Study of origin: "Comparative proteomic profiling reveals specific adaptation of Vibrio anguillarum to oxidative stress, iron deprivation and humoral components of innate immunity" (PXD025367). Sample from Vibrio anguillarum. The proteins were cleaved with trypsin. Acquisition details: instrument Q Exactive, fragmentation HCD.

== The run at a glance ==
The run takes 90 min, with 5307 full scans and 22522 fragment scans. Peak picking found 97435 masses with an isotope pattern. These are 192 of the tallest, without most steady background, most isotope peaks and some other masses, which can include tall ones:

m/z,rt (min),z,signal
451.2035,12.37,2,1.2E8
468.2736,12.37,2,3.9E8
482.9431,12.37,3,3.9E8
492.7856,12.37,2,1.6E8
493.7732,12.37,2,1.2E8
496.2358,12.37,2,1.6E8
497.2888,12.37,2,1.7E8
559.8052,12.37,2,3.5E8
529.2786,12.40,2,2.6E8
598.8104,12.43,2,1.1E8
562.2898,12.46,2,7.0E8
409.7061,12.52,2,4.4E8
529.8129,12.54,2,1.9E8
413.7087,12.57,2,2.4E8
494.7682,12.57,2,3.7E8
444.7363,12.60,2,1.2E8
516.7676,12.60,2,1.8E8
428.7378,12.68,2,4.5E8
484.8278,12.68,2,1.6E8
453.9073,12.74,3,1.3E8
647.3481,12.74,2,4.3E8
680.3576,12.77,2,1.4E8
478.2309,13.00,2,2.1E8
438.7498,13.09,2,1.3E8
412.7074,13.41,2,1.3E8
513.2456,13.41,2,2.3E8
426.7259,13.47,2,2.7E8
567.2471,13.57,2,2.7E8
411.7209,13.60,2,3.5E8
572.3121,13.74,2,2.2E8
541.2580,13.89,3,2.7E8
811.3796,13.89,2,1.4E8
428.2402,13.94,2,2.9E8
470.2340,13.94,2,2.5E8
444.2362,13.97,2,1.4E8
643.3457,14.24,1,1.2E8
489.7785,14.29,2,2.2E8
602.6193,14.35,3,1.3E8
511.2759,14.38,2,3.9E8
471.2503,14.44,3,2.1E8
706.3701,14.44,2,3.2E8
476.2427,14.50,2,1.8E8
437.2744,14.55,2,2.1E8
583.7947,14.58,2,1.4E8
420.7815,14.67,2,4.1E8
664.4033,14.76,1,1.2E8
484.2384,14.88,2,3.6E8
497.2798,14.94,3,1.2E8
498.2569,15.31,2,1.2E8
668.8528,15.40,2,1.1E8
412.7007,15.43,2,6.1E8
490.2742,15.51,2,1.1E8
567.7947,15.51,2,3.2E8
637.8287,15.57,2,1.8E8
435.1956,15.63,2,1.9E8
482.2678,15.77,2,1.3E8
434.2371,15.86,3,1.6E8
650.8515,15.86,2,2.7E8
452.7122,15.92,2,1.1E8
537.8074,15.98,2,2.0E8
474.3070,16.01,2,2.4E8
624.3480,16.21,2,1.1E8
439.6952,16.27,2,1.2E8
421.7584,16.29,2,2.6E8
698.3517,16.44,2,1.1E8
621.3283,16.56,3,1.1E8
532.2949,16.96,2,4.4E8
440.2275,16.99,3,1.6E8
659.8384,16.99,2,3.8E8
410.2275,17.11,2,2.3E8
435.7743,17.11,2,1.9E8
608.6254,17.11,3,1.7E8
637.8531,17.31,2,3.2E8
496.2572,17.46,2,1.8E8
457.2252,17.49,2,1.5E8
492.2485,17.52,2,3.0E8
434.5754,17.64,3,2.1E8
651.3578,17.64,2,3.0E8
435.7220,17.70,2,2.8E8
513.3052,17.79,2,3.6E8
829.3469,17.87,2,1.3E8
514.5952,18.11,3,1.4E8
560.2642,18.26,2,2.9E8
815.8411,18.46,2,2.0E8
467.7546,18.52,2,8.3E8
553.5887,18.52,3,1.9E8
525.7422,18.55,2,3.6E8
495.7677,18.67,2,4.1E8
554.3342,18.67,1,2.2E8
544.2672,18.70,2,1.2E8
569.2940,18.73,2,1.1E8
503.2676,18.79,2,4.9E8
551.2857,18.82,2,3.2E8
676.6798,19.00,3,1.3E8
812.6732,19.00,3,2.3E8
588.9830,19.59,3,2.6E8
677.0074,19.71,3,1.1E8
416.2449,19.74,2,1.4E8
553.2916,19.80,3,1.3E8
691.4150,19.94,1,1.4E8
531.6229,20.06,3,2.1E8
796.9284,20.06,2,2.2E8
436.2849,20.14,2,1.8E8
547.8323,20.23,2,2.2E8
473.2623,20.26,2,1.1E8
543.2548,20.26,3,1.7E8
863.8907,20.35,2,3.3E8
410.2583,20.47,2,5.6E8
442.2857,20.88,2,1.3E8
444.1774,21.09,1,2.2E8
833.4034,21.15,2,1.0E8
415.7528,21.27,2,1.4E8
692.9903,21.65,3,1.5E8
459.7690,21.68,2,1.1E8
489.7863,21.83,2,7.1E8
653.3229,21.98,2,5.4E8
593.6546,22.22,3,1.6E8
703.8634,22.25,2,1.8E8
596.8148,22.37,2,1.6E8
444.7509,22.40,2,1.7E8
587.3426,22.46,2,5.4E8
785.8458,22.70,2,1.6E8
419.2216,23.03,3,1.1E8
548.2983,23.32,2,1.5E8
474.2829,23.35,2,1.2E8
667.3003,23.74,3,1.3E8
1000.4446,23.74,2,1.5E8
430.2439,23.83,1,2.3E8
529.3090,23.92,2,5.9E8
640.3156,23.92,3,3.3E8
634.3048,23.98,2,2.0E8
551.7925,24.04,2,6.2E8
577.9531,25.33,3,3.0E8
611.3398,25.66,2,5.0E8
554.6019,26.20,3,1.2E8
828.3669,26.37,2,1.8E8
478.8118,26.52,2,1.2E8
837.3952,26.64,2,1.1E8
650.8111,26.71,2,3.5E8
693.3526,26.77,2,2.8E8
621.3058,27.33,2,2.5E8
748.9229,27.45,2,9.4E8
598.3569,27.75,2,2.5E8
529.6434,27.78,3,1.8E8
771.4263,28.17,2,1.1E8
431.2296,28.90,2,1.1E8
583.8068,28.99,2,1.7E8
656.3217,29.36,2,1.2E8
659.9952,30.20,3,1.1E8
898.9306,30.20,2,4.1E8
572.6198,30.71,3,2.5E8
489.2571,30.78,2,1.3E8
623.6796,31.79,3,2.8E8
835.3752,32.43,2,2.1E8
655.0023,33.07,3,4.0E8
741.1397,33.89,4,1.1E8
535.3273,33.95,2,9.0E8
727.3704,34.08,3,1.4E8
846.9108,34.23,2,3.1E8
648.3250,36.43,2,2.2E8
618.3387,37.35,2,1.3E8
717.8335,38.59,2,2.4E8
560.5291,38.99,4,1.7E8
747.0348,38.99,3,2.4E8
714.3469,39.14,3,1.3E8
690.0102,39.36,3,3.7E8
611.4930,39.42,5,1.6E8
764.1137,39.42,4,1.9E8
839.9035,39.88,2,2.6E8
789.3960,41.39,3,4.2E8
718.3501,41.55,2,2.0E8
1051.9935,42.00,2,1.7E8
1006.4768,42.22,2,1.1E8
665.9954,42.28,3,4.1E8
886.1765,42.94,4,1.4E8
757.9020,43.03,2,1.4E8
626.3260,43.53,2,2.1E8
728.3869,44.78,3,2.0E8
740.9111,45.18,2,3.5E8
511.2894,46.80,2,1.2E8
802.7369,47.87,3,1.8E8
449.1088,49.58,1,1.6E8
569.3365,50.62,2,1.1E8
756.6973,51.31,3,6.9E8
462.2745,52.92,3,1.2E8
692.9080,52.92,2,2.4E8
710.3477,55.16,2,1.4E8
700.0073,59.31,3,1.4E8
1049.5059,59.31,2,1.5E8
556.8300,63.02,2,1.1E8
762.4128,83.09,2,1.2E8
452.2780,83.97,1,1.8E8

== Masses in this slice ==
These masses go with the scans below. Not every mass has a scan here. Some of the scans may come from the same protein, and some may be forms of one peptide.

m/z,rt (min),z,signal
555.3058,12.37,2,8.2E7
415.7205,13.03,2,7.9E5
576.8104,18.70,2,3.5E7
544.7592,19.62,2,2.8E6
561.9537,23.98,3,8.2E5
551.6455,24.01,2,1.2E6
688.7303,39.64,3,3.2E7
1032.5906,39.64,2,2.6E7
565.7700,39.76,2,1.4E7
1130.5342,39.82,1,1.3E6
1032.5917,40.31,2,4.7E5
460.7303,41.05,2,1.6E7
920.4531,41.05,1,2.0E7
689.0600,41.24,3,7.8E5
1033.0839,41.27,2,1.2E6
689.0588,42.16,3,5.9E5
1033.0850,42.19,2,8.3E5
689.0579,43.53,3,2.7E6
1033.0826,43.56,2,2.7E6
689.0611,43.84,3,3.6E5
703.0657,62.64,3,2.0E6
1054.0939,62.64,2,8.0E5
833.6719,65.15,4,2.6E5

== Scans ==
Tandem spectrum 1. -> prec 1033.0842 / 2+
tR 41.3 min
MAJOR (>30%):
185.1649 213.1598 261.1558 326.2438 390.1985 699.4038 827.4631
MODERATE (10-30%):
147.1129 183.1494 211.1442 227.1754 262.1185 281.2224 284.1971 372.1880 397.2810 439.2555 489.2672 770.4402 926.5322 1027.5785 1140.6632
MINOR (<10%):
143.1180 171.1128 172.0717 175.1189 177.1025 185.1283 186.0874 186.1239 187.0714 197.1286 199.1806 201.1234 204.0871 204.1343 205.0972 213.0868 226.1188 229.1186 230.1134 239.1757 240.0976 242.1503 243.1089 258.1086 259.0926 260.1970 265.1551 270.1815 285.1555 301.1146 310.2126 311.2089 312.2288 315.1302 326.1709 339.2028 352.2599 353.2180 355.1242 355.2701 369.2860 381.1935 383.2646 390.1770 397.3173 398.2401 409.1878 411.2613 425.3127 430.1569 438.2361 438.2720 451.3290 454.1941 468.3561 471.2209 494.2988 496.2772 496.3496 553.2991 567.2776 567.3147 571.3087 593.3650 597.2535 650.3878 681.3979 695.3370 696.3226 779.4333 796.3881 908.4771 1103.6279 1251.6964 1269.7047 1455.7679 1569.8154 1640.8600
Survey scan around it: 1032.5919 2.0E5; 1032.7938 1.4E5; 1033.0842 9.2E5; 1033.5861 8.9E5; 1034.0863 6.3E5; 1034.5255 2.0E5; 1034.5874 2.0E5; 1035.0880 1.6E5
Putative IDs:
#1 VLLVANGEQ[+0.9840]ITVGAPLVEGGK (99%)
Peak labels: 143.1180 VA-CO internal; 147.1129 y1; 171.1128 VA internal; 172.0717 NG internal; 183.1494 PL-CO internal; 185.1649 a2; 186.0874 AN internal; 186.1239 y2-H2O; 187.0714 GE internal; 199.1806 LL-CO internal; 201.1234 TV internal; 204.1343 y2; 211.1442 PL internal; 213.1598 b2; 226.1188 GAP internal; 227.1754 LL internal; 229.1186 VE internal; 243.1089 ANG internal; 259.0926 EQ[+0.9840] internal; 261.1558 y3; 284.1971 LVA internal; 285.1555 VAN internal; 301.1146 NGE internal; 310.2126 PLV internal; 326.2438 b3; 339.2028 GAPL internal; 372.1880 y4-H2O; 390.1985 y4; 397.2810 LLVA internal; 397.3173 a4; 398.2401 LVAN internal; 425.3127 b4; 430.1569 NGEQ[+0.9840] internal; 439.2555 PLVE internal; 468.3561 a5; 489.2672 y5; 496.2772 PLVEG internal; 496.3496 b5; 553.2991 PLVEGG internal; 593.3650 b6-NH3; 650.3878 b7-NH3; 681.3979 y7-H2O; 699.4038 y7; 770.4402 y8; 779.4333 b8-NH3; 827.4631 y9; 908.4771 b9-NH3; 926.5322 y10; 1027.5785 y11; 1140.6632 y12; 1251.6964 y13-H2O; 1269.7047 y13; 1455.7679 y15; 1569.8154 y16; 1640.8600 y17

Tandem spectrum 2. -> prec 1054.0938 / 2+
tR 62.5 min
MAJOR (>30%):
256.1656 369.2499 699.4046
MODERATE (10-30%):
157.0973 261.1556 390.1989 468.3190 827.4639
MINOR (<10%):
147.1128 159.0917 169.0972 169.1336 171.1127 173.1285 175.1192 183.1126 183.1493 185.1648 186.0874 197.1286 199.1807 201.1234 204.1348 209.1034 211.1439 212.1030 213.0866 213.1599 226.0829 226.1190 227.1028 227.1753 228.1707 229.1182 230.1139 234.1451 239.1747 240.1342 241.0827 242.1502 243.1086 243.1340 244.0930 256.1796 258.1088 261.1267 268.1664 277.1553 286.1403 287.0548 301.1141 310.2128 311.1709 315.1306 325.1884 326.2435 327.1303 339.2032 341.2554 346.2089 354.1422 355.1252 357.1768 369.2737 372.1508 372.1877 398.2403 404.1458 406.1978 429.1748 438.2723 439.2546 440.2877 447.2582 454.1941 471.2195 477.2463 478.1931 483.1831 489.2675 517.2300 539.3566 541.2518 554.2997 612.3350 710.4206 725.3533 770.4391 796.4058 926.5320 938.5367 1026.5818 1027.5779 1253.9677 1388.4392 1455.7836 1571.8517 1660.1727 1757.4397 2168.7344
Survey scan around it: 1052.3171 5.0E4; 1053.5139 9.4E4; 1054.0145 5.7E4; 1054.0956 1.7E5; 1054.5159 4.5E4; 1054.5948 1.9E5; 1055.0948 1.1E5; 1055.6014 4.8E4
Compared with scan 1, the neutral mass is about 42.02 Da heavier. The peaks in common include that scan's y3, y4, y5, y7, y8, y9, y10 and y11.
Putative IDs:
#1 [+43.0058]-VLLVANGEQITVGAPLVEGGK (90%)
Peak labels: 147.1128 y1; 157.0973 VG internal; 169.0972 AP internal; 171.1127 VA internal; 173.1285 TV-CO internal; 183.1126 TV-H2O internal; 183.1493 PL-CO internal; 185.1648 LV-CO internal; 186.0874 AN internal; 199.1807 LL-CO internal; 201.1234 TV internal; 204.1348 y2; 211.1439 PL internal; 213.1599 LV internal; 226.0829 EGG-H2O internal; 226.1190 GAP internal; 227.1753 LL internal; 228.1707 a2; 229.1182 VE internal; 230.1139 EQ-CO internal; 242.1502 QI internal; 243.1086 ANG internal; 244.0930 EGG internal; 256.1656 b2; 258.1088 EQ internal; 261.1556 y3; 286.1403 VEG internal; 301.1141 NGE internal; 310.2128 PLV internal; 315.1306 GEQ internal; 325.1884 VGAP internal; 326.2435 LLV internal; 339.2032 GAPL internal; 341.2554 a3; 369.2499 b3; 372.1508 ANGE internal; 372.1877 y4-H2O; 390.1989 y4; 398.2403 LVAN internal; 429.1748 NGEQ internal; 439.2546 PLVE internal; 468.3190 b4; 489.2675 y5; 539.3566 b5; 699.4046 y7; 710.4206 b7; 770.4391 y8; 827.4639 y9; 926.5320 y10; 1027.5779 y11

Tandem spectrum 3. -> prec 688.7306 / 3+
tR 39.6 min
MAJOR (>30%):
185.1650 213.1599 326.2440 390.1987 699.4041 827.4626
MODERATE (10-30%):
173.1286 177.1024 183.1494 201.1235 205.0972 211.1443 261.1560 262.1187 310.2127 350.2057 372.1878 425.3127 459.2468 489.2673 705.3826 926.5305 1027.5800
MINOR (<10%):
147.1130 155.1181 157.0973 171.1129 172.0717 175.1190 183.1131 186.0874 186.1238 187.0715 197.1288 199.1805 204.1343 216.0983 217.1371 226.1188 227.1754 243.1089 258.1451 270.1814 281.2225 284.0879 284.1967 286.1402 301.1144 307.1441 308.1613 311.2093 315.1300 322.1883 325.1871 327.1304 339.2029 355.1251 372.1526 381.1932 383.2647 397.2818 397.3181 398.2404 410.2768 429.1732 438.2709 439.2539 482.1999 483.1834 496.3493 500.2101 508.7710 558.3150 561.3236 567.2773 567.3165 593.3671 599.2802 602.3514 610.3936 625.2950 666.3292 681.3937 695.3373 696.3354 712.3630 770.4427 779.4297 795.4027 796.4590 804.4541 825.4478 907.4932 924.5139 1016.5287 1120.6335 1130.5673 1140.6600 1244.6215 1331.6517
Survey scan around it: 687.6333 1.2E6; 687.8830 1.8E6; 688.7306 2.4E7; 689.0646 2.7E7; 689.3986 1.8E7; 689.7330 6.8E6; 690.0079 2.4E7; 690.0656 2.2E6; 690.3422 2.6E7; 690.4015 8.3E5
Compared with scan 1, this peptide measures about 0.98 Da lighter. Shared peaks include that scan's y4, y5, y7, y8, y9, y10, y11 and y12.
Putative IDs:
#1 VLLVANGEQITVGAPLVEGGK (99%)
Peak labels: 147.1130 y1; 157.0973 VG internal; 171.1129 VA internal; 172.0717 NG internal; 173.1286 TV-CO internal; 183.1131 TV-H2O internal; 183.1494 PL-CO internal; 185.1650 a2; 186.0874 AN internal; 186.1238 y2-H2O; 187.0715 GE internal; 199.1805 LL-CO internal; 201.1235 TV internal; 204.1343 y2; 211.1443 PL internal; 213.1599 b2; 226.1188 GAP internal; 227.1754 LL internal; 243.1089 ANG internal; 258.1451 TVG internal; 261.1560 y3; 284.1967 LVA internal; 286.1402 VEG internal; 301.1144 NGE internal; 310.2127 PLV internal; 315.1300 GEQ internal; 325.1871 VGAP internal; 326.2440 b3; 339.2029 GAPL internal; 350.2057 y7(2+); 372.1526 ANGE internal; 372.1878 y4-H2O; 390.1987 y4; 397.2818 LLVA internal; 397.3181 a4; 398.2404 LVAN internal; 425.3127 b4; 429.1732 NGEQ internal; 439.2539 PLVE internal; 489.2673 y5; 496.3493 b5; 593.3671 b6-NH3; 602.3514 y6; 610.3936 b6; 681.3937 y7-H2O; 699.4041 y7; 770.4427 y8; 779.4297 b8-NH3; 796.4590 b8; 827.4626 y9; 907.4932 b9-NH3; 924.5139 b9; 926.5305 y10; 1027.5800 y11; 1120.6335 b11-H2O; 1140.6600 y12

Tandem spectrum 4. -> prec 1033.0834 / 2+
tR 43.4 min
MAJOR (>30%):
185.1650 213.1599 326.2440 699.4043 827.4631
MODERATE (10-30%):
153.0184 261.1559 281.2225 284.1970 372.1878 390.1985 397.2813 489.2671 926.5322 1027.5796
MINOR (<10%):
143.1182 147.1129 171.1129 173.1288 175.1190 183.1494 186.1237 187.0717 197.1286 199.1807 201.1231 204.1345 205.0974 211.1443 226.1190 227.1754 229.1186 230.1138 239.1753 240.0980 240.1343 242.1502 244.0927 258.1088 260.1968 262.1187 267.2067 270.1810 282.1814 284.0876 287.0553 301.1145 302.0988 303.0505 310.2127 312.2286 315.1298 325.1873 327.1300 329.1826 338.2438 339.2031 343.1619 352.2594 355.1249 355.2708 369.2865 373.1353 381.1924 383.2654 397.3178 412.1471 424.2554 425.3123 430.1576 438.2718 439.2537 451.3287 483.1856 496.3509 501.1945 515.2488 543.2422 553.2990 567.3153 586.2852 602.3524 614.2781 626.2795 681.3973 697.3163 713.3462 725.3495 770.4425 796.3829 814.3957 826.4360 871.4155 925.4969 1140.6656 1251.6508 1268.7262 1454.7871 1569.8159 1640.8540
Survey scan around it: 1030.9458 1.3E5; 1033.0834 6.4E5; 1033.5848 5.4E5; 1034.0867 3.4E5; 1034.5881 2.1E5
The same precursor as scan 1, but 2 min later. A modification may sit on another residue here, which would move the fragments between the two sites. Shared peaks include that scan's y7, y8, y9, y10, y11, y12, y16 and y17.
Putative IDs:
#1 VLLVAN[+0.9840]GEQITVGAPLVEGGK (99%)
Peak labels: 143.1182 VA-CO internal; 147.1129 y1; 171.1129 VA internal; 173.1288 TV-CO internal; 183.1494 PL-CO internal; 185.1650 a2; 186.1237 y2-H2O; 187.0717 AN[+0.9840] internal; 199.1807 LL-CO internal; 201.1231 TV internal; 204.1345 y2; 211.1443 PL internal; 213.1599 b2; 226.1190 GAP internal; 227.1754 LL internal; 229.1186 VE internal; 230.1138 EQ-CO internal; 240.0980 EQ-H2O internal; 242.1502 QI internal; 244.0927 AN[+0.9840]G internal; 258.1088 EQ internal; 261.1559 y3; 282.1814 APL internal; 284.0876 N[+0.9840]GE-H2O internal; 284.1970 LVA internal; 302.0988 N[+0.9840]GE internal; 310.2127 PLV internal; 315.1298 GEQ internal; 325.1873 VGAP internal; 326.2440 b3; 329.1826 TVGA internal; 339.2031 GAPL internal; 343.1619 VAN[+0.9840]G internal; 372.1878 y4-H2O; 373.1353 AN[+0.9840]GE internal; 390.1985 y4; 397.2813 LLVA internal; 397.3178 a4; 425.3123 b4; 430.1576 N[+0.9840]GEQ internal; 439.2537 PLVE internal; 489.2671 y5; 496.3509 b5; 553.2990 PLVEGG internal; 602.3524 y6; 681.3973 y7-H2O; 699.4043 y7; 770.4425 y8; 827.4631 y9; 925.4969 b9; 926.5322 y10; 1027.5796 y11; 1140.6656 y12; 1268.7262 y13; 1454.7871 y15; 1569.8159 y16; 1640.8540 y17

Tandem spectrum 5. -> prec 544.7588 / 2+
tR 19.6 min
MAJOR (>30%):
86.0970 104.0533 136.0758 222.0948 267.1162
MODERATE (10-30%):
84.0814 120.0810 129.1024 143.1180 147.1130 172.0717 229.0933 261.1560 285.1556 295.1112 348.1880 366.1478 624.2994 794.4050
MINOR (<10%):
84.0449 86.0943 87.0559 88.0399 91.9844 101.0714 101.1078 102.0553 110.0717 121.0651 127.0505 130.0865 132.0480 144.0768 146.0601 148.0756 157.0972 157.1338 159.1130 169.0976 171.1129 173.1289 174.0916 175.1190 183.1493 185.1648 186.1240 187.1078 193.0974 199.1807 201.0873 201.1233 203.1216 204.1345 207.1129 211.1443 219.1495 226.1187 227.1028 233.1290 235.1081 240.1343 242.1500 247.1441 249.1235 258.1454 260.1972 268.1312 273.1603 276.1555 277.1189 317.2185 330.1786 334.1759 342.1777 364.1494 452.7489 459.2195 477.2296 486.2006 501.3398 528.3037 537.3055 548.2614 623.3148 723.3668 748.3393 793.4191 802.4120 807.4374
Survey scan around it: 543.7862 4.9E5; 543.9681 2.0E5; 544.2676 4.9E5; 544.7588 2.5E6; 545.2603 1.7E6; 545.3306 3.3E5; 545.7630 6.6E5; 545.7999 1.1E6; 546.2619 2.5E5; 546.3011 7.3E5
Putative IDs:
#1 MYAVFQ[+0.9840]SGGK (99%)
Peak labels: 84.0814 imm(K-NH3); 101.1078 imm(K); 104.0533 imm(M); 120.0810 imm(F); 129.1024 y1-H2O; 130.0865 y1-NH3; 136.0758 imm(Y); 143.1180 AV-CO internal; 147.1130 y1; 171.1129 AV internal; 186.1240 y2-H2O; 187.1078 y2-NH3; 204.1345 y2; 207.1129 YA-CO internal; 219.1495 VF-CO internal; 235.1081 YA internal; 247.1441 VF internal; 249.1235 FQ[+0.9840]-CO internal; 261.1560 y3; 267.1162 a2; 277.1189 FQ[+0.9840] internal; 295.1112 b2; 330.1786 y4-H2O; 334.1759 YAV internal; 348.1880 y4; 364.1494 FQ[+0.9840]S internal; 366.1478 b3; 459.2195 y5-H2O; 477.2296 y5; 624.2994 y6; 723.3668 y7; 794.4050 y8

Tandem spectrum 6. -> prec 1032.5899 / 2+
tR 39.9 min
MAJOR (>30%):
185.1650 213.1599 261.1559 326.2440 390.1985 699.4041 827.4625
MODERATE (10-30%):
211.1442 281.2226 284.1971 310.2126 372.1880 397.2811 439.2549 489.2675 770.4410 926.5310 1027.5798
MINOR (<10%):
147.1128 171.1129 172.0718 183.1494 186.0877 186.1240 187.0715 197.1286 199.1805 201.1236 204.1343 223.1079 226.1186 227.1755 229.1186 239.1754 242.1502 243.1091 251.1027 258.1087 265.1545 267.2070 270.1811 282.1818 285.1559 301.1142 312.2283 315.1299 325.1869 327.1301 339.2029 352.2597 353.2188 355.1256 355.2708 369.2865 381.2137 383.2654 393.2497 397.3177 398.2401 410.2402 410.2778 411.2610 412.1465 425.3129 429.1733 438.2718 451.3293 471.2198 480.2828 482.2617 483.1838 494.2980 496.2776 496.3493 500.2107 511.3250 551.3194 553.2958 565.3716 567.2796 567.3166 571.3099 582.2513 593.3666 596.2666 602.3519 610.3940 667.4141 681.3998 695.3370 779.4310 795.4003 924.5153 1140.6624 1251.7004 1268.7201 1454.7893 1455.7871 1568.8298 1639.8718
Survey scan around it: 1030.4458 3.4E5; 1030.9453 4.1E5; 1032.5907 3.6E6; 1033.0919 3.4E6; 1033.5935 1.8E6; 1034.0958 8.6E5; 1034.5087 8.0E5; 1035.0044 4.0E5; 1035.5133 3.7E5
Same neutral mass as scan 3, in a different charge state and at about the same time. Shared peaks include scan 3's y5, y6, y7, y8, y9, y10, y11 and y12.
Putative IDs:
#1 VLLVANGEQITVGAPLVEGGK (99%)
Peak labels: 147.1128 y1; 171.1129 VA internal; 172.0718 NG internal; 183.1494 PL-CO internal; 185.1650 a2; 186.0877 AN internal; 186.1240 y2-H2O; 187.0715 GE internal; 199.1805 LL-CO internal; 201.1236 TV internal; 204.1343 y2; 211.1442 PL internal; 213.1599 b2; 226.1186 GAP internal; 227.1755 LL internal; 229.1186 VE internal; 242.1502 QI internal; 243.1091 ANG internal; 258.1087 EQ internal; 261.1559 y3; 282.1818 APL internal; 284.1971 LVA internal; 285.1559 VAN internal; 301.1142 NGE internal; 310.2126 PLV internal; 315.1299 GEQ internal; 325.1869 VGAP internal; 326.2440 b3; 339.2029 GAPL internal; 372.1880 y4-H2O; 390.1985 y4; 397.2811 LLVA internal; 397.3177 a4; 398.2401 LVAN internal; 425.3129 b4; 429.1733 NGEQ internal; 439.2549 PLVE internal; 489.2675 y5; 496.2776 PLVEG internal; 496.3493 b5; 553.2958 PLVEGG internal; 593.3666 b6-NH3; 602.3519 y6; 610.3940 b6; 667.4141 b7; 681.3998 y7-H2O; 699.4041 y7; 770.4410 y8; 779.4310 b8-NH3; 827.4625 y9; 924.5153 b9; 926.5310 y10; 1027.5798 y11; 1140.6624 y12; 1251.7004 y13-NH3; 1268.7201 y13; 1454.7893 y15; 1455.7871 y15+i; 1568.8298 y16; 1639.8718 y17

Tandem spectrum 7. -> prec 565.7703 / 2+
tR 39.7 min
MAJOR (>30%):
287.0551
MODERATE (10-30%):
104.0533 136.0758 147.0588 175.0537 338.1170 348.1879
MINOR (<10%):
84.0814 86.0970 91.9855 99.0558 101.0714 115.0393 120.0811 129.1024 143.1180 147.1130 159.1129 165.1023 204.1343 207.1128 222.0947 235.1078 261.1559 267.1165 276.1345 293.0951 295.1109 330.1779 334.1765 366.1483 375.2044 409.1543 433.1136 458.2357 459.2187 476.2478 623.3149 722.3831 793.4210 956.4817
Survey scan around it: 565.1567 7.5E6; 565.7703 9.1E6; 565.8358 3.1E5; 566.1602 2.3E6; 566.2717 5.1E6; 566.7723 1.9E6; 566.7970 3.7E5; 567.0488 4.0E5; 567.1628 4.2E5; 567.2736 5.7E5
Against scan 5, this peptide measures about 42.02 Da heavier. Shared peaks include that scan's y1, y2, y3 and y4.
Putative IDs:
#1 [+43.0058]-MYAVFQSGGK (90%)
Peak labels: 84.0814 imm(K-NH3); 101.0714 imm(Q); 104.0533 imm(M); 120.0811 imm(F); 129.1024 y1-H2O; 136.0758 imm(Y); 147.0588 a1; 147.1130 y1; 175.0537 b1; 204.1343 y2; 207.1128 YA-CO internal; 235.1078 YA internal; 261.1559 y3; 276.1345 FQ internal; 330.1779 y4-H2O; 334.1765 YAV internal; 338.1170 b2; 348.1879 y4; 375.2044 VFQ internal; 409.1543 b3; 458.2357 y5-H2O; 459.2187 y5-NH3; 476.2478 y5; 623.3149 y6; 722.3831 y7; 793.4210 y8; 956.4817 y9

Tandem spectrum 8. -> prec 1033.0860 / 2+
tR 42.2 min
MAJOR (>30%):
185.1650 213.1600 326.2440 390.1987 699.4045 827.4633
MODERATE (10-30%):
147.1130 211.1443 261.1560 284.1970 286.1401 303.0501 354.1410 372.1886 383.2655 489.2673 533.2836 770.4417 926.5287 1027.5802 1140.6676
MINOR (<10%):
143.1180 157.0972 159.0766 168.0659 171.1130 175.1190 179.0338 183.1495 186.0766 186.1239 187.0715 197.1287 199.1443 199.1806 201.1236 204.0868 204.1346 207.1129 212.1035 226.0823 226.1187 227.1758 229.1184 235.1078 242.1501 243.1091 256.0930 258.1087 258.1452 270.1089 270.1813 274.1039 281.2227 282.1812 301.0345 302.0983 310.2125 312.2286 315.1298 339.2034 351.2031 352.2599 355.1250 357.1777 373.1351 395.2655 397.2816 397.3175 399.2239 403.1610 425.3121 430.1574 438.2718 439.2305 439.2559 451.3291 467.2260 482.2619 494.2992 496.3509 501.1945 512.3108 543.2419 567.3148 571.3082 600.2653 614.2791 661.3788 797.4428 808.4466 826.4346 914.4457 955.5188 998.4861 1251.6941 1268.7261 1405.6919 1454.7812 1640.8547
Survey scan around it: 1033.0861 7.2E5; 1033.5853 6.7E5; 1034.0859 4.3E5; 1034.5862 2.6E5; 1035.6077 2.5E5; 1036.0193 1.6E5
Same precursor as scan 1. A modification may sit on another residue here, which would move the fragments between the two sites. Recurring here: scan 1's y5, y7, y8, y9, y10, y11, y12 and y17.
Putative IDs:
#1 VLLVAN[+0.9840]GEQITVGAPLVEGGK (99%)
Peak labels: 143.1180 VA-CO internal; 147.1130 y1; 157.0972 VG internal; 159.0766 AN[+0.9840]-CO internal; 171.1130 VA internal; 183.1495 PL-CO internal; 185.1650 a2; 186.1239 y2-H2O; 187.0715 AN[+0.9840] internal; 199.1806 LL-CO internal; 201.1236 TV internal; 204.1346 y2; 211.1443 PL internal; 213.1600 b2; 226.1187 GAP internal; 227.1758 LL internal; 229.1184 VE internal; 242.1501 QI internal; 258.1087 EQ internal; 258.1452 TVG internal; 261.1560 y3; 282.1812 APL internal; 284.1970 LVA internal; 286.1401 VAN[+0.9840] internal; 302.0983 N[+0.9840]GE internal; 310.2125 PLV internal; 315.1298 GEQ internal; 326.2440 b3; 339.2034 GAPL internal; 372.1886 y4-H2O; 373.1351 AN[+0.9840]GE internal; 390.1987 y4; 397.2816 LLVA internal; 397.3175 a4; 399.2239 LVAN[+0.9840] internal; 425.3121 b4; 430.1574 N[+0.9840]GEQ internal; 439.2559 PLVE internal; 489.2673 y5; 496.3509 b5; 699.4045 y7; 770.4417 y8; 797.4428 b8; 827.4633 y9; 926.5287 y10; 1027.5802 y11; 1140.6676 y12; 1251.6941 y13-NH3; 1268.7261 y13; 1454.7812 y15; 1640.8547 y17

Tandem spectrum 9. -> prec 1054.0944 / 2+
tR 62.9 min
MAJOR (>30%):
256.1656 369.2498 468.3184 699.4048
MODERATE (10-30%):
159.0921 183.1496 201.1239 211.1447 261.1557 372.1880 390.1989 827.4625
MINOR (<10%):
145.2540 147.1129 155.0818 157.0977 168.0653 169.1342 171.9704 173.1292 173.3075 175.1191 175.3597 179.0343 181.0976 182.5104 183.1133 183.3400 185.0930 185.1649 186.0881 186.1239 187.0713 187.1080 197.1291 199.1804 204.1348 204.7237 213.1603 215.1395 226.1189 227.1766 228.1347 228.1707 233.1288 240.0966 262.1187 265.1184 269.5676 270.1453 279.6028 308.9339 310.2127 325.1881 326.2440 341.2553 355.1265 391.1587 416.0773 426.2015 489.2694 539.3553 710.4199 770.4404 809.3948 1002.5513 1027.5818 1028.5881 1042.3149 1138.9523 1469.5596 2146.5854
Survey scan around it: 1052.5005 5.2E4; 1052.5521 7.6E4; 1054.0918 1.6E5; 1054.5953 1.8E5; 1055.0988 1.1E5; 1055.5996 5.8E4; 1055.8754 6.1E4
Same precursor as scan 2 and at about the same time. Shared peaks include scan 2's y2, y3, y4, y5, y7, y8, y9 and y11.
Putative IDs:
#1 [+43.0058]-VLLVANGEQITVGAPLVEGGK (90%)
Peak labels: 147.1129 y1; 157.0977 VG internal; 173.1292 TV-CO internal; 183.1133 TV-H2O internal; 183.1496 PL-CO internal; 185.1649 LV-CO internal; 186.0881 AN internal; 186.1239 y2-H2O; 187.0713 GE internal; 187.1080 y2-NH3; 197.1291 IT-H2O internal; 199.1804 LL-CO internal; 201.1239 TV internal; 204.1348 y2; 211.1447 PL internal; 213.1603 LV internal; 215.1395 IT internal; 226.1189 GAP internal; 227.1766 LL internal; 228.1347 VGA internal; 228.1707 a2; 256.1656 b2; 261.1557 y3; 310.2127 PLV internal; 325.1881 VGAP internal; 326.2440 LLV internal; 341.2553 a3; 369.2498 b3; 372.1880 y4-H2O; 390.1989 y4; 468.3184 b4; 489.2694 y5; 539.3553 b5; 699.4048 y7; 710.4199 b7; 770.4404 y8; 827.4625 y9; 1027.5818 y11

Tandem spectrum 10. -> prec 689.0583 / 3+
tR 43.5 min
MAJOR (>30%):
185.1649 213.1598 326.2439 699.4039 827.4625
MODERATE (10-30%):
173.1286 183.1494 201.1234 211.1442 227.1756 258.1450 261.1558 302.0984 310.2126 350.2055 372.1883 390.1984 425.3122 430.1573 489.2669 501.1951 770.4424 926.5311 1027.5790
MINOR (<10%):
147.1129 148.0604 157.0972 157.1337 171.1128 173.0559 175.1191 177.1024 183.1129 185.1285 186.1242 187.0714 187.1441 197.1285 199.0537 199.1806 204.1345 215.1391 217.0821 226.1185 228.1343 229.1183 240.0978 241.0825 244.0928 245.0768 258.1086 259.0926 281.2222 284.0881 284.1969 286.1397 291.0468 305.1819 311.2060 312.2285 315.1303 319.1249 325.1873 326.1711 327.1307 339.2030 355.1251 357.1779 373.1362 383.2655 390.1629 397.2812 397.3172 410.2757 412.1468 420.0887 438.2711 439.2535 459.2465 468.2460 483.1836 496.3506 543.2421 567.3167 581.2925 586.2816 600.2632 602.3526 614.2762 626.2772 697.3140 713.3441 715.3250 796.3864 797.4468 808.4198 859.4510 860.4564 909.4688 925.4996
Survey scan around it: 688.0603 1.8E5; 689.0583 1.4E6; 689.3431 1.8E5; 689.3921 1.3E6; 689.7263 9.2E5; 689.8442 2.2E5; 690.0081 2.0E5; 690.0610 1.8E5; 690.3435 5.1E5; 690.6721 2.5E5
The same neutral mass as scan 1, in a different charge state, but 2 min later. A modification may sit on another residue here, which would move the fragments between the two sites. Recurring here: scan 1's y3, y4, y5, y7, y8, y9, y10 and y11.
Putative IDs:
#1 VLLVAN[+0.9840]GEQITVGAPLVEGGK (90%)
Peak labels: 147.1129 y1; 157.0972 VG internal; 171.1128 VA internal; 173.0559 N[+0.9840]G internal; 173.1286 TV-CO internal; 183.1129 TV-H2O internal; 183.1494 PL-CO internal; 185.1649 a2; 186.1242 y2-H2O; 187.0714 AN[+0.9840] internal; 187.1441 IT-CO internal; 197.1285 IT-H2O internal; 199.1806 LL-CO internal; 201.1234 TV internal; 204.1345 y2; 211.1442 PL internal; 213.1598 b2; 215.1391 IT internal; 226.1185 GAP internal; 227.1756 LL internal; 228.1343 VGA internal; 229.1183 VE internal; 240.0978 EQ-H2O internal; 244.0928 AN[+0.9840]G internal; 258.1086 EQ internal; 258.1450 TVG internal; 261.1558 y3; 284.0881 N[+0.9840]GE-H2O internal; 284.1969 LVA internal; 286.1397 VAN[+0.9840] internal; 302.0984 N[+0.9840]GE internal; 310.2126 PLV internal; 315.1303 GEQ internal; 325.1873 VGAP internal; 326.2439 b3; 339.2030 GAPL internal; 350.2055 y7(2+); 372.1883 y4-H2O; 373.1362 AN[+0.9840]GE internal; 390.1984 y4; 397.2812 LLVA internal; 397.3172 a4; 425.3122 b4; 430.1573 N[+0.9840]GEQ internal; 439.2535 PLVE internal; 489.2669 y5; 496.3506 b5; 602.3526 y6; 699.4039 y7; 770.4424 y8; 797.4468 b8; 827.4625 y9; 925.4996 b9; 926.5311 y10; 1027.5790 y11

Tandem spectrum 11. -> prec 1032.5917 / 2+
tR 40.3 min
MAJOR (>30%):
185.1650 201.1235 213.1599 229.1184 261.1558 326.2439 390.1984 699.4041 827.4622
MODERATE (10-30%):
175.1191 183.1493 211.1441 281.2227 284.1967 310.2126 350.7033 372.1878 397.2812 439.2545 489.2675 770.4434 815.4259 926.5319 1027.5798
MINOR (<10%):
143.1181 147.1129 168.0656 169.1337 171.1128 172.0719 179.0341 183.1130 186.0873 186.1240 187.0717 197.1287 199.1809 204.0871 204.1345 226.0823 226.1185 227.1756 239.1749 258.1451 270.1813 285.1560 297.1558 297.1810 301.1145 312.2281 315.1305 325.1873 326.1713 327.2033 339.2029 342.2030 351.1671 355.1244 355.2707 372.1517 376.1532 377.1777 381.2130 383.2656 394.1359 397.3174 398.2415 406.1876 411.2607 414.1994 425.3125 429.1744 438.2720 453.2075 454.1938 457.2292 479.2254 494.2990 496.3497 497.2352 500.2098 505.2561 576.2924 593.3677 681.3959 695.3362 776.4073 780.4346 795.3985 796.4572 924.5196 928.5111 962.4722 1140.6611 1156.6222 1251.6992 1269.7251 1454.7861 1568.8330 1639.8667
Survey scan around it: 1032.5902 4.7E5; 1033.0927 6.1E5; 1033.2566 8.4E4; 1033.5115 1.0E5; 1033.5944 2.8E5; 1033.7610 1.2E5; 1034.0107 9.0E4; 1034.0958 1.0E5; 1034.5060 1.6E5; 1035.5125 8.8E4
Same neutral mass as scan 3, in a different charge state. Recurring here: that scan's y4, y5, y7, y8, y9, y10, y11 and y12.
Putative IDs:
#1 VLLVANGEQITVGAPLVEGGK (99%)
Peak labels: 143.1181 VA-CO internal; 147.1129 y1; 171.1128 VA internal; 172.0719 NG internal; 183.1130 TV-H2O internal; 183.1493 PL-CO internal; 185.1650 a2; 186.0873 AN internal; 186.1240 y2-H2O; 187.0717 GE internal; 199.1809 LL-CO internal; 201.1235 TV internal; 204.1345 y2; 211.1441 PL internal; 213.1599 b2; 226.1185 GAP internal; 227.1756 LL internal; 229.1184 VE internal; 258.1451 TVG internal; 261.1558 y3; 284.1967 LVA internal; 285.1560 VAN internal; 301.1145 NGE internal; 310.2126 PLV internal; 315.1305 GEQ internal; 325.1873 VGAP internal; 326.2439 b3; 339.2029 GAPL internal; 342.2030 LVE internal; 372.1517 ANGE internal; 372.1878 y4-H2O; 390.1984 y4; 397.2812 LLVA internal; 397.3174 a4; 398.2415 LVAN internal; 425.3125 b4; 429.1744 NGEQ internal; 439.2545 PLVE internal; 489.2675 y5; 496.3497 b5; 593.3677 b6-NH3; 681.3959 y7-H2O; 699.4041 y7; 770.4434 y8; 776.4073 y16-NH3(2+); 796.4572 b8; 827.4622 y9; 924.5196 b9; 926.5319 y10; 1027.5798 y11; 1140.6611 y12; 1251.6992 y13-NH3; 1454.7861 y15; 1568.8330 y16; 1639.8667 y17

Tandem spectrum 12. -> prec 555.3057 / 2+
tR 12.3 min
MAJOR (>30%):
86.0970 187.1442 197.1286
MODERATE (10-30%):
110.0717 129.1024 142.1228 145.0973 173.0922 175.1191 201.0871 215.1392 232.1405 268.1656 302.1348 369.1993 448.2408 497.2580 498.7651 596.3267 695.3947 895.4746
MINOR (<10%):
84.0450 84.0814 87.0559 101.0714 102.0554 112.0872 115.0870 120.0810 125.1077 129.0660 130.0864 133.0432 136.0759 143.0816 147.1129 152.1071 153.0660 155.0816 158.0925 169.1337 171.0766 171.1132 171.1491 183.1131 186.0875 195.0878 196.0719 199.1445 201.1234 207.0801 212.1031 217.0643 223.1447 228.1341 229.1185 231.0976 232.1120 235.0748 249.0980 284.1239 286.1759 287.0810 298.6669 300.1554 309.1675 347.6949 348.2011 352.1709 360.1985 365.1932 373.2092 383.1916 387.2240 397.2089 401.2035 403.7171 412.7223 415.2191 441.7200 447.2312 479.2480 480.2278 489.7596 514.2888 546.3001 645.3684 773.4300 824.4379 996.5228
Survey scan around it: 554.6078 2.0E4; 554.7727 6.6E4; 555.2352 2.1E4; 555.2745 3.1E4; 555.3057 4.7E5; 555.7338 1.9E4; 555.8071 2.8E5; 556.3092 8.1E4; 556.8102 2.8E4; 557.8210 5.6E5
Putative IDs:
#1 ITAEVVQHGR (99%)
Peak labels: 84.0450 imm(E-H2O); 86.0970 imm(L/I); 101.0714 imm(Q); 102.0554 imm(E); 110.0717 imm(H); 112.0872 imm(R-NH3); 145.0973 TA-CO internal; 155.0816 TA-H2O internal; 158.0925 y1-NH3; 171.1491 VV-CO internal; 173.0922 TA internal; 175.1191 y1; 187.1442 a2; 195.0878 HG internal; 197.1286 b2-H2O; 199.1445 VV internal; 201.0871 AE internal; 201.1234 EV-CO internal; 215.1392 b2; 228.1341 VQ internal; 229.1185 EV internal; 232.1405 y2; 268.1656 b3-H2O; 284.1239 TAE-H2O internal; 286.1759 b3; 298.6669 y5(2+); 300.1554 AEV internal; 302.1348 TAE internal; 348.2011 y6(2+); 352.1709 y3-NH3; 365.1932 VQH internal; 369.1993 y3; 387.2240 a4; 397.2089 b4-H2O; 401.2035 TAEV internal; 403.7171 y7-H2O(2+); 412.7223 y7(2+); 415.2191 b4; 448.2408 y8(2+); 479.2480 y4-H2O; 480.2278 y4-NH3; 489.7596 y9-H2O(2+); 497.2580 y4; 498.7651 y9(2+); 514.2888 b5; 546.3001 parent-H2O(2+); 596.3267 y5; 695.3947 y6; 824.4379 y7; 895.4746 y8; 996.5228 y9

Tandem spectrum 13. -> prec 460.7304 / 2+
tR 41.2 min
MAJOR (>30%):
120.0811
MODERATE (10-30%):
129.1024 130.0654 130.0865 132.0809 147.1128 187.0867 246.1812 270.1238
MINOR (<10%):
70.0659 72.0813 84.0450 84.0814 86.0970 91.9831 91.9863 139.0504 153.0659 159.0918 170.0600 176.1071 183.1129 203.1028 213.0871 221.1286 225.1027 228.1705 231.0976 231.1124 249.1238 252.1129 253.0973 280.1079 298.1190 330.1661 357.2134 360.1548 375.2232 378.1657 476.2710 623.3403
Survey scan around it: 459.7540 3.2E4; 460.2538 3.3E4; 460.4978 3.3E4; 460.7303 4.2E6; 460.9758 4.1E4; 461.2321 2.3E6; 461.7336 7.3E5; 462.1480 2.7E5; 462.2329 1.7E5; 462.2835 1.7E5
Putative IDs:
#1 [-17.0265]-QWFTEVK (99%)
Peak labels: 72.0813 imm(V); 84.0450 a1; 84.0814 imm(K-NH3); 120.0811 imm(F); 129.1024 y1-H2O; 130.0865 y1-NH3; 147.1128 y1; 159.0918 imm(W); 203.1028 TE-CO internal; 213.0871 TE-H2O internal; 221.1286 FT-CO internal; 228.1705 y2-H2O; 231.0976 TE internal; 231.1124 FT-H2O internal; 246.1812 y2; 249.1238 FT internal; 270.1238 a2; 280.1079 b2-H2O; 298.1190 b2; 330.1661 TEV internal; 357.2134 y3-H2O; 360.1548 FTE-H2O internal; 375.2232 y3; 378.1657 FTE internal; 476.2710 y4; 623.3403 y5

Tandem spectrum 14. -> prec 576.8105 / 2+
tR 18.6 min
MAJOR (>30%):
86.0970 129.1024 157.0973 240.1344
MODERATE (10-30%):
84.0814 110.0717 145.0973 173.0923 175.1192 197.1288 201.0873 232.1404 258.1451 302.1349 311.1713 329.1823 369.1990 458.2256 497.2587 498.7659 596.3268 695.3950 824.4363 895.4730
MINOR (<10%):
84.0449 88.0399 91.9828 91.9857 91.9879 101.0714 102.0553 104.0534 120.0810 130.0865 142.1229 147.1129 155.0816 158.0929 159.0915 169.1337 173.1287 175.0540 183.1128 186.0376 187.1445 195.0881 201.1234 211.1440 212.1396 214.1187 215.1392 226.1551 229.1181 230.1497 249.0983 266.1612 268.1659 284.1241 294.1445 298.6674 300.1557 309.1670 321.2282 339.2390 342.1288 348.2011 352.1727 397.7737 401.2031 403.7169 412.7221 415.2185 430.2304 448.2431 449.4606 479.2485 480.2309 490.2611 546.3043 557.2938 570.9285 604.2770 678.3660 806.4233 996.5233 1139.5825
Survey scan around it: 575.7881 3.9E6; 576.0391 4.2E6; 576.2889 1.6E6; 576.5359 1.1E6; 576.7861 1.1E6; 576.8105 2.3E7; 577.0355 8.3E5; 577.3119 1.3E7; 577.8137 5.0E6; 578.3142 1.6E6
Relative to scan 12, this peptide measures about 43.01 Da heavier. Shared peaks include scan 12's y6, y6(2+), y7, y7(2+), y8, y8(2+), y9 and y9(2+). Shifted by that mass: that scan's b2 to 258.1451, b3 to 329.1823, b4 to 458.2256, b5 to 557.2938.
Putative IDs:
#1 [+43.0058]-ITAEVVQHGR (90%)
Peak labels: 84.0449 imm(E-H2O); 86.0970 imm(L/I); 101.0714 imm(Q); 102.0553 imm(E); 110.0717 imm(H); 129.1024 a1; 145.0973 TA-CO internal; 155.0816 TA-H2O internal; 157.0973 b1; 158.0929 y1-NH3; 173.0923 TA internal; 175.1192 y1; 195.0881 HG internal; 201.0873 AE internal; 201.1234 EV-CO internal; 229.1181 EV internal; 230.1497 a2; 232.1404 y2; 240.1344 b2-H2O; 258.1451 b2; 284.1241 TAE-H2O internal; 298.6674 y5(2+); 300.1557 AEV internal; 302.1349 TAE internal; 311.1713 b3-H2O; 329.1823 b3; 348.2011 y6(2+); 352.1727 y3-NH3; 369.1990 y3; 401.2031 TAEV internal; 403.7169 y7-H2O(2+); 412.7221 y7(2+); 430.2304 a4; 448.2431 y8(2+); 458.2256 b4; 479.2485 y4-H2O; 480.2309 y4-NH3; 497.2587 y4; 498.7659 y9(2+); 557.2938 b5; 596.3268 y5; 678.3660 y6-NH3; 695.3950 y6; 806.4233 y7-H2O; 824.4363 y7; 895.4730 y8; 996.5233 y9

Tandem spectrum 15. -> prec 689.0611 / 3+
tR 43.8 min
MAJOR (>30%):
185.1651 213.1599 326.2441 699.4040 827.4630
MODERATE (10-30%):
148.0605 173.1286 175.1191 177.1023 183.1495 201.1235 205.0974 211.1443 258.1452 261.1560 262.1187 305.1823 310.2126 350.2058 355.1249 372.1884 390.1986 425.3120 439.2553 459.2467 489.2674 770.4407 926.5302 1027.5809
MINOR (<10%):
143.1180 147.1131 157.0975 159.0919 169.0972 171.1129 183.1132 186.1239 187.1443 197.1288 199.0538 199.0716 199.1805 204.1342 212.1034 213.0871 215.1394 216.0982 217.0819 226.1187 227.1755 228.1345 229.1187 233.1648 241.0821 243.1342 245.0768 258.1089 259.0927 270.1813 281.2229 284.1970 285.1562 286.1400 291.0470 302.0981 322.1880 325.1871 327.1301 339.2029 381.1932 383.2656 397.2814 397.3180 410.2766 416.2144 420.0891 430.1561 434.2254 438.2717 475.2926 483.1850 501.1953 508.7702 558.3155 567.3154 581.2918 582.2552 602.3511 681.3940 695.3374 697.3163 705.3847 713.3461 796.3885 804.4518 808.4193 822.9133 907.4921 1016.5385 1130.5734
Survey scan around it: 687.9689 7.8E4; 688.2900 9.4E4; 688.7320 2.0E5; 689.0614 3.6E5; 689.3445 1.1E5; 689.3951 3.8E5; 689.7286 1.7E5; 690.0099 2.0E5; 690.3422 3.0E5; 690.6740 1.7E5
Same neutral mass as scan 8, in a different charge state, but 2 min later. The peaks in common include that scan's y3, y4, y5, y7, y8, y9, y10 and y11.
Putative IDs:
#1 VLLVAN[+0.9840]GEQITVGAPLVEGGK (75%)
#2 VLLVANGEQITVGAPLVEGGK isolated at M+1 (10%)
#3 VLLVANGEQ[+0.9840]ITVGAPLVEGGK (5%)
Peak labels, assuming the first: 143.1180 VA-CO internal; 147.1131 y1; 157.0975 VG internal; 169.0972 AP internal; 171.1129 VA internal; 173.1286 TV-CO internal; 183.1132 TV-H2O internal; 183.1495 PL-CO internal; 185.1651 a2; 186.1239 y2-H2O; 187.1443 IT-CO internal; 197.1288 IT-H2O internal; 199.1805 LL-CO internal; 201.1235 TV internal; 204.1342 y2; 211.1443 PL internal; 213.1599 b2; 215.1394 IT internal; 226.1187 GAP internal; 227.1755 LL internal; 228.1345 VGA internal; 229.1187 VE internal; 258.1089 EQ internal; 258.1452 TVG internal; 261.1560 y3; 284.1970 LVA internal; 286.1400 VAN[+0.9840] internal; 302.0981 N[+0.9840]GE internal; 310.2126 PLV internal; 325.1871 VGAP internal; 326.2441 b3; 339.2029 GAPL internal; 350.2058 y7(2+); 372.1884 y4-H2O; 390.1986 y4; 397.2814 LLVA internal; 397.3180 a4; 425.3120 b4; 430.1561 N[+0.9840]GEQ internal; 439.2553 PLVE internal; 489.2674 y5; 602.3511 y6; 681.3940 y7-H2O; 699.4040 y7; 770.4407 y8; 827.4630 y9; 907.4921 b9-H2O; 926.5302 y10; 1027.5809 y11

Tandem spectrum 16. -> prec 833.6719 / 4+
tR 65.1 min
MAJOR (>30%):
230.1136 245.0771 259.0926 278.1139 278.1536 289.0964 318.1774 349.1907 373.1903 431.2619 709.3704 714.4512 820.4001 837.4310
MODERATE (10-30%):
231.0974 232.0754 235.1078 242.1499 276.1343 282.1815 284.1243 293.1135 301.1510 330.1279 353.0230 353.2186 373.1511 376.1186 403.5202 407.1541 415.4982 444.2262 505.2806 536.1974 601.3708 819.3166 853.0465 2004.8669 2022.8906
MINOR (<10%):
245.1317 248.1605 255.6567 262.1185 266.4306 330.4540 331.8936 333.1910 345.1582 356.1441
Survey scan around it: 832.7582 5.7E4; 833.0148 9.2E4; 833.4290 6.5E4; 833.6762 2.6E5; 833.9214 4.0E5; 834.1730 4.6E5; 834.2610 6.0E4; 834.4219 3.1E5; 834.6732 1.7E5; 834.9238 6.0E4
Putative IDs:
#1 LVC[+57.0215]AGPEETVVGLHGIGFAVDEMIQGFGVAMK (60%)
Peak labels: 262.1185 GFG internal; 276.1343 GFA internal; 278.1536 y2; 284.1243 GPE internal; 289.0964 C[+57.0215]AG internal; 349.1907 y3; 356.1441 PEE internal; 373.1903 b3; 376.1186 DEM internal; 444.2262 b4; 505.2806 y5; 709.3704 y7; 820.4001 y8-NH3; 837.4310 y8

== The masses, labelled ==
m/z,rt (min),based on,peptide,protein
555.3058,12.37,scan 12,ITAEVVQHGR,rplU
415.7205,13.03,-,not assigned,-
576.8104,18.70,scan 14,[+43.0058]-ITAEVVQHGR,rplU
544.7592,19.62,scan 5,MYAVFQ[+0.9840]SGGK,rplU
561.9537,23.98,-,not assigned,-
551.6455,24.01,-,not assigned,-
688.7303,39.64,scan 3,VLLVANGEQITVGAPLVEGGK,rplU
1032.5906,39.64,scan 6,VLLVANGEQITVGAPLVEGGK,rplU
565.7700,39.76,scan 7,[+43.0058]-MYAVFQSGGK,rplU
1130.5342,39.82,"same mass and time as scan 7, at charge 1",[+43.0058]-MYAVFQSGGK,rplU
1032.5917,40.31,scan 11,VLLVANGEQITVGAPLVEGGK,rplU
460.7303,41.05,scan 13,[-17.0265]-QWFTEVK,rplU
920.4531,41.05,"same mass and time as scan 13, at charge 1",[-17.0265]-QWFTEVK,rplU
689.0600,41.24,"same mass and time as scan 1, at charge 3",VLLVANGEQ[+0.9840]ITVGAPLVEGGK,rplU
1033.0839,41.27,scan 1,VLLVANGEQ[+0.9840]ITVGAPLVEGGK,rplU
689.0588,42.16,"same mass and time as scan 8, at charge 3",VLLVAN[+0.9840]GEQITVGAPLVEGGK,rplU
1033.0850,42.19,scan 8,VLLVAN[+0.9840]GEQITVGAPLVEGGK,rplU
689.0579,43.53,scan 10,VLLVAN[+0.9840]GEQITVGAPLVEGGK,rplU
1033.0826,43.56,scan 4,VLLVAN[+0.9840]GEQITVGAPLVEGGK,rplU
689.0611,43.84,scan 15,VLLVAN[+0.9840]GEQITVGAPLVEGGK (uncertain),rplU
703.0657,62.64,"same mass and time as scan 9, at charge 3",[+43.0058]-VLLVANGEQITVGAPLVEGGK,rplU
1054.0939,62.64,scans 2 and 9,[+43.0058]-VLLVANGEQITVGAPLVEGGK,rplU
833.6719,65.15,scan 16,LVC[+57.0215]AGPEETVVGLHGIGFAVDEMIQGFGVAMK (uncertain),"Glutathione reductase (A0AAW4BF04), if the peptide is right"

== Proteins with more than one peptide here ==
- Scans 1, 2, 3, 4, 5, 6, 7, 8, 9, 10, 11, 12, 13, 14 and 15: 4 peptides of Large ribosomal subunit protein bL21 (rplU, A0A191W197). These scans cover residues 1-10, 38-68 and 91-97 of its 103 residues.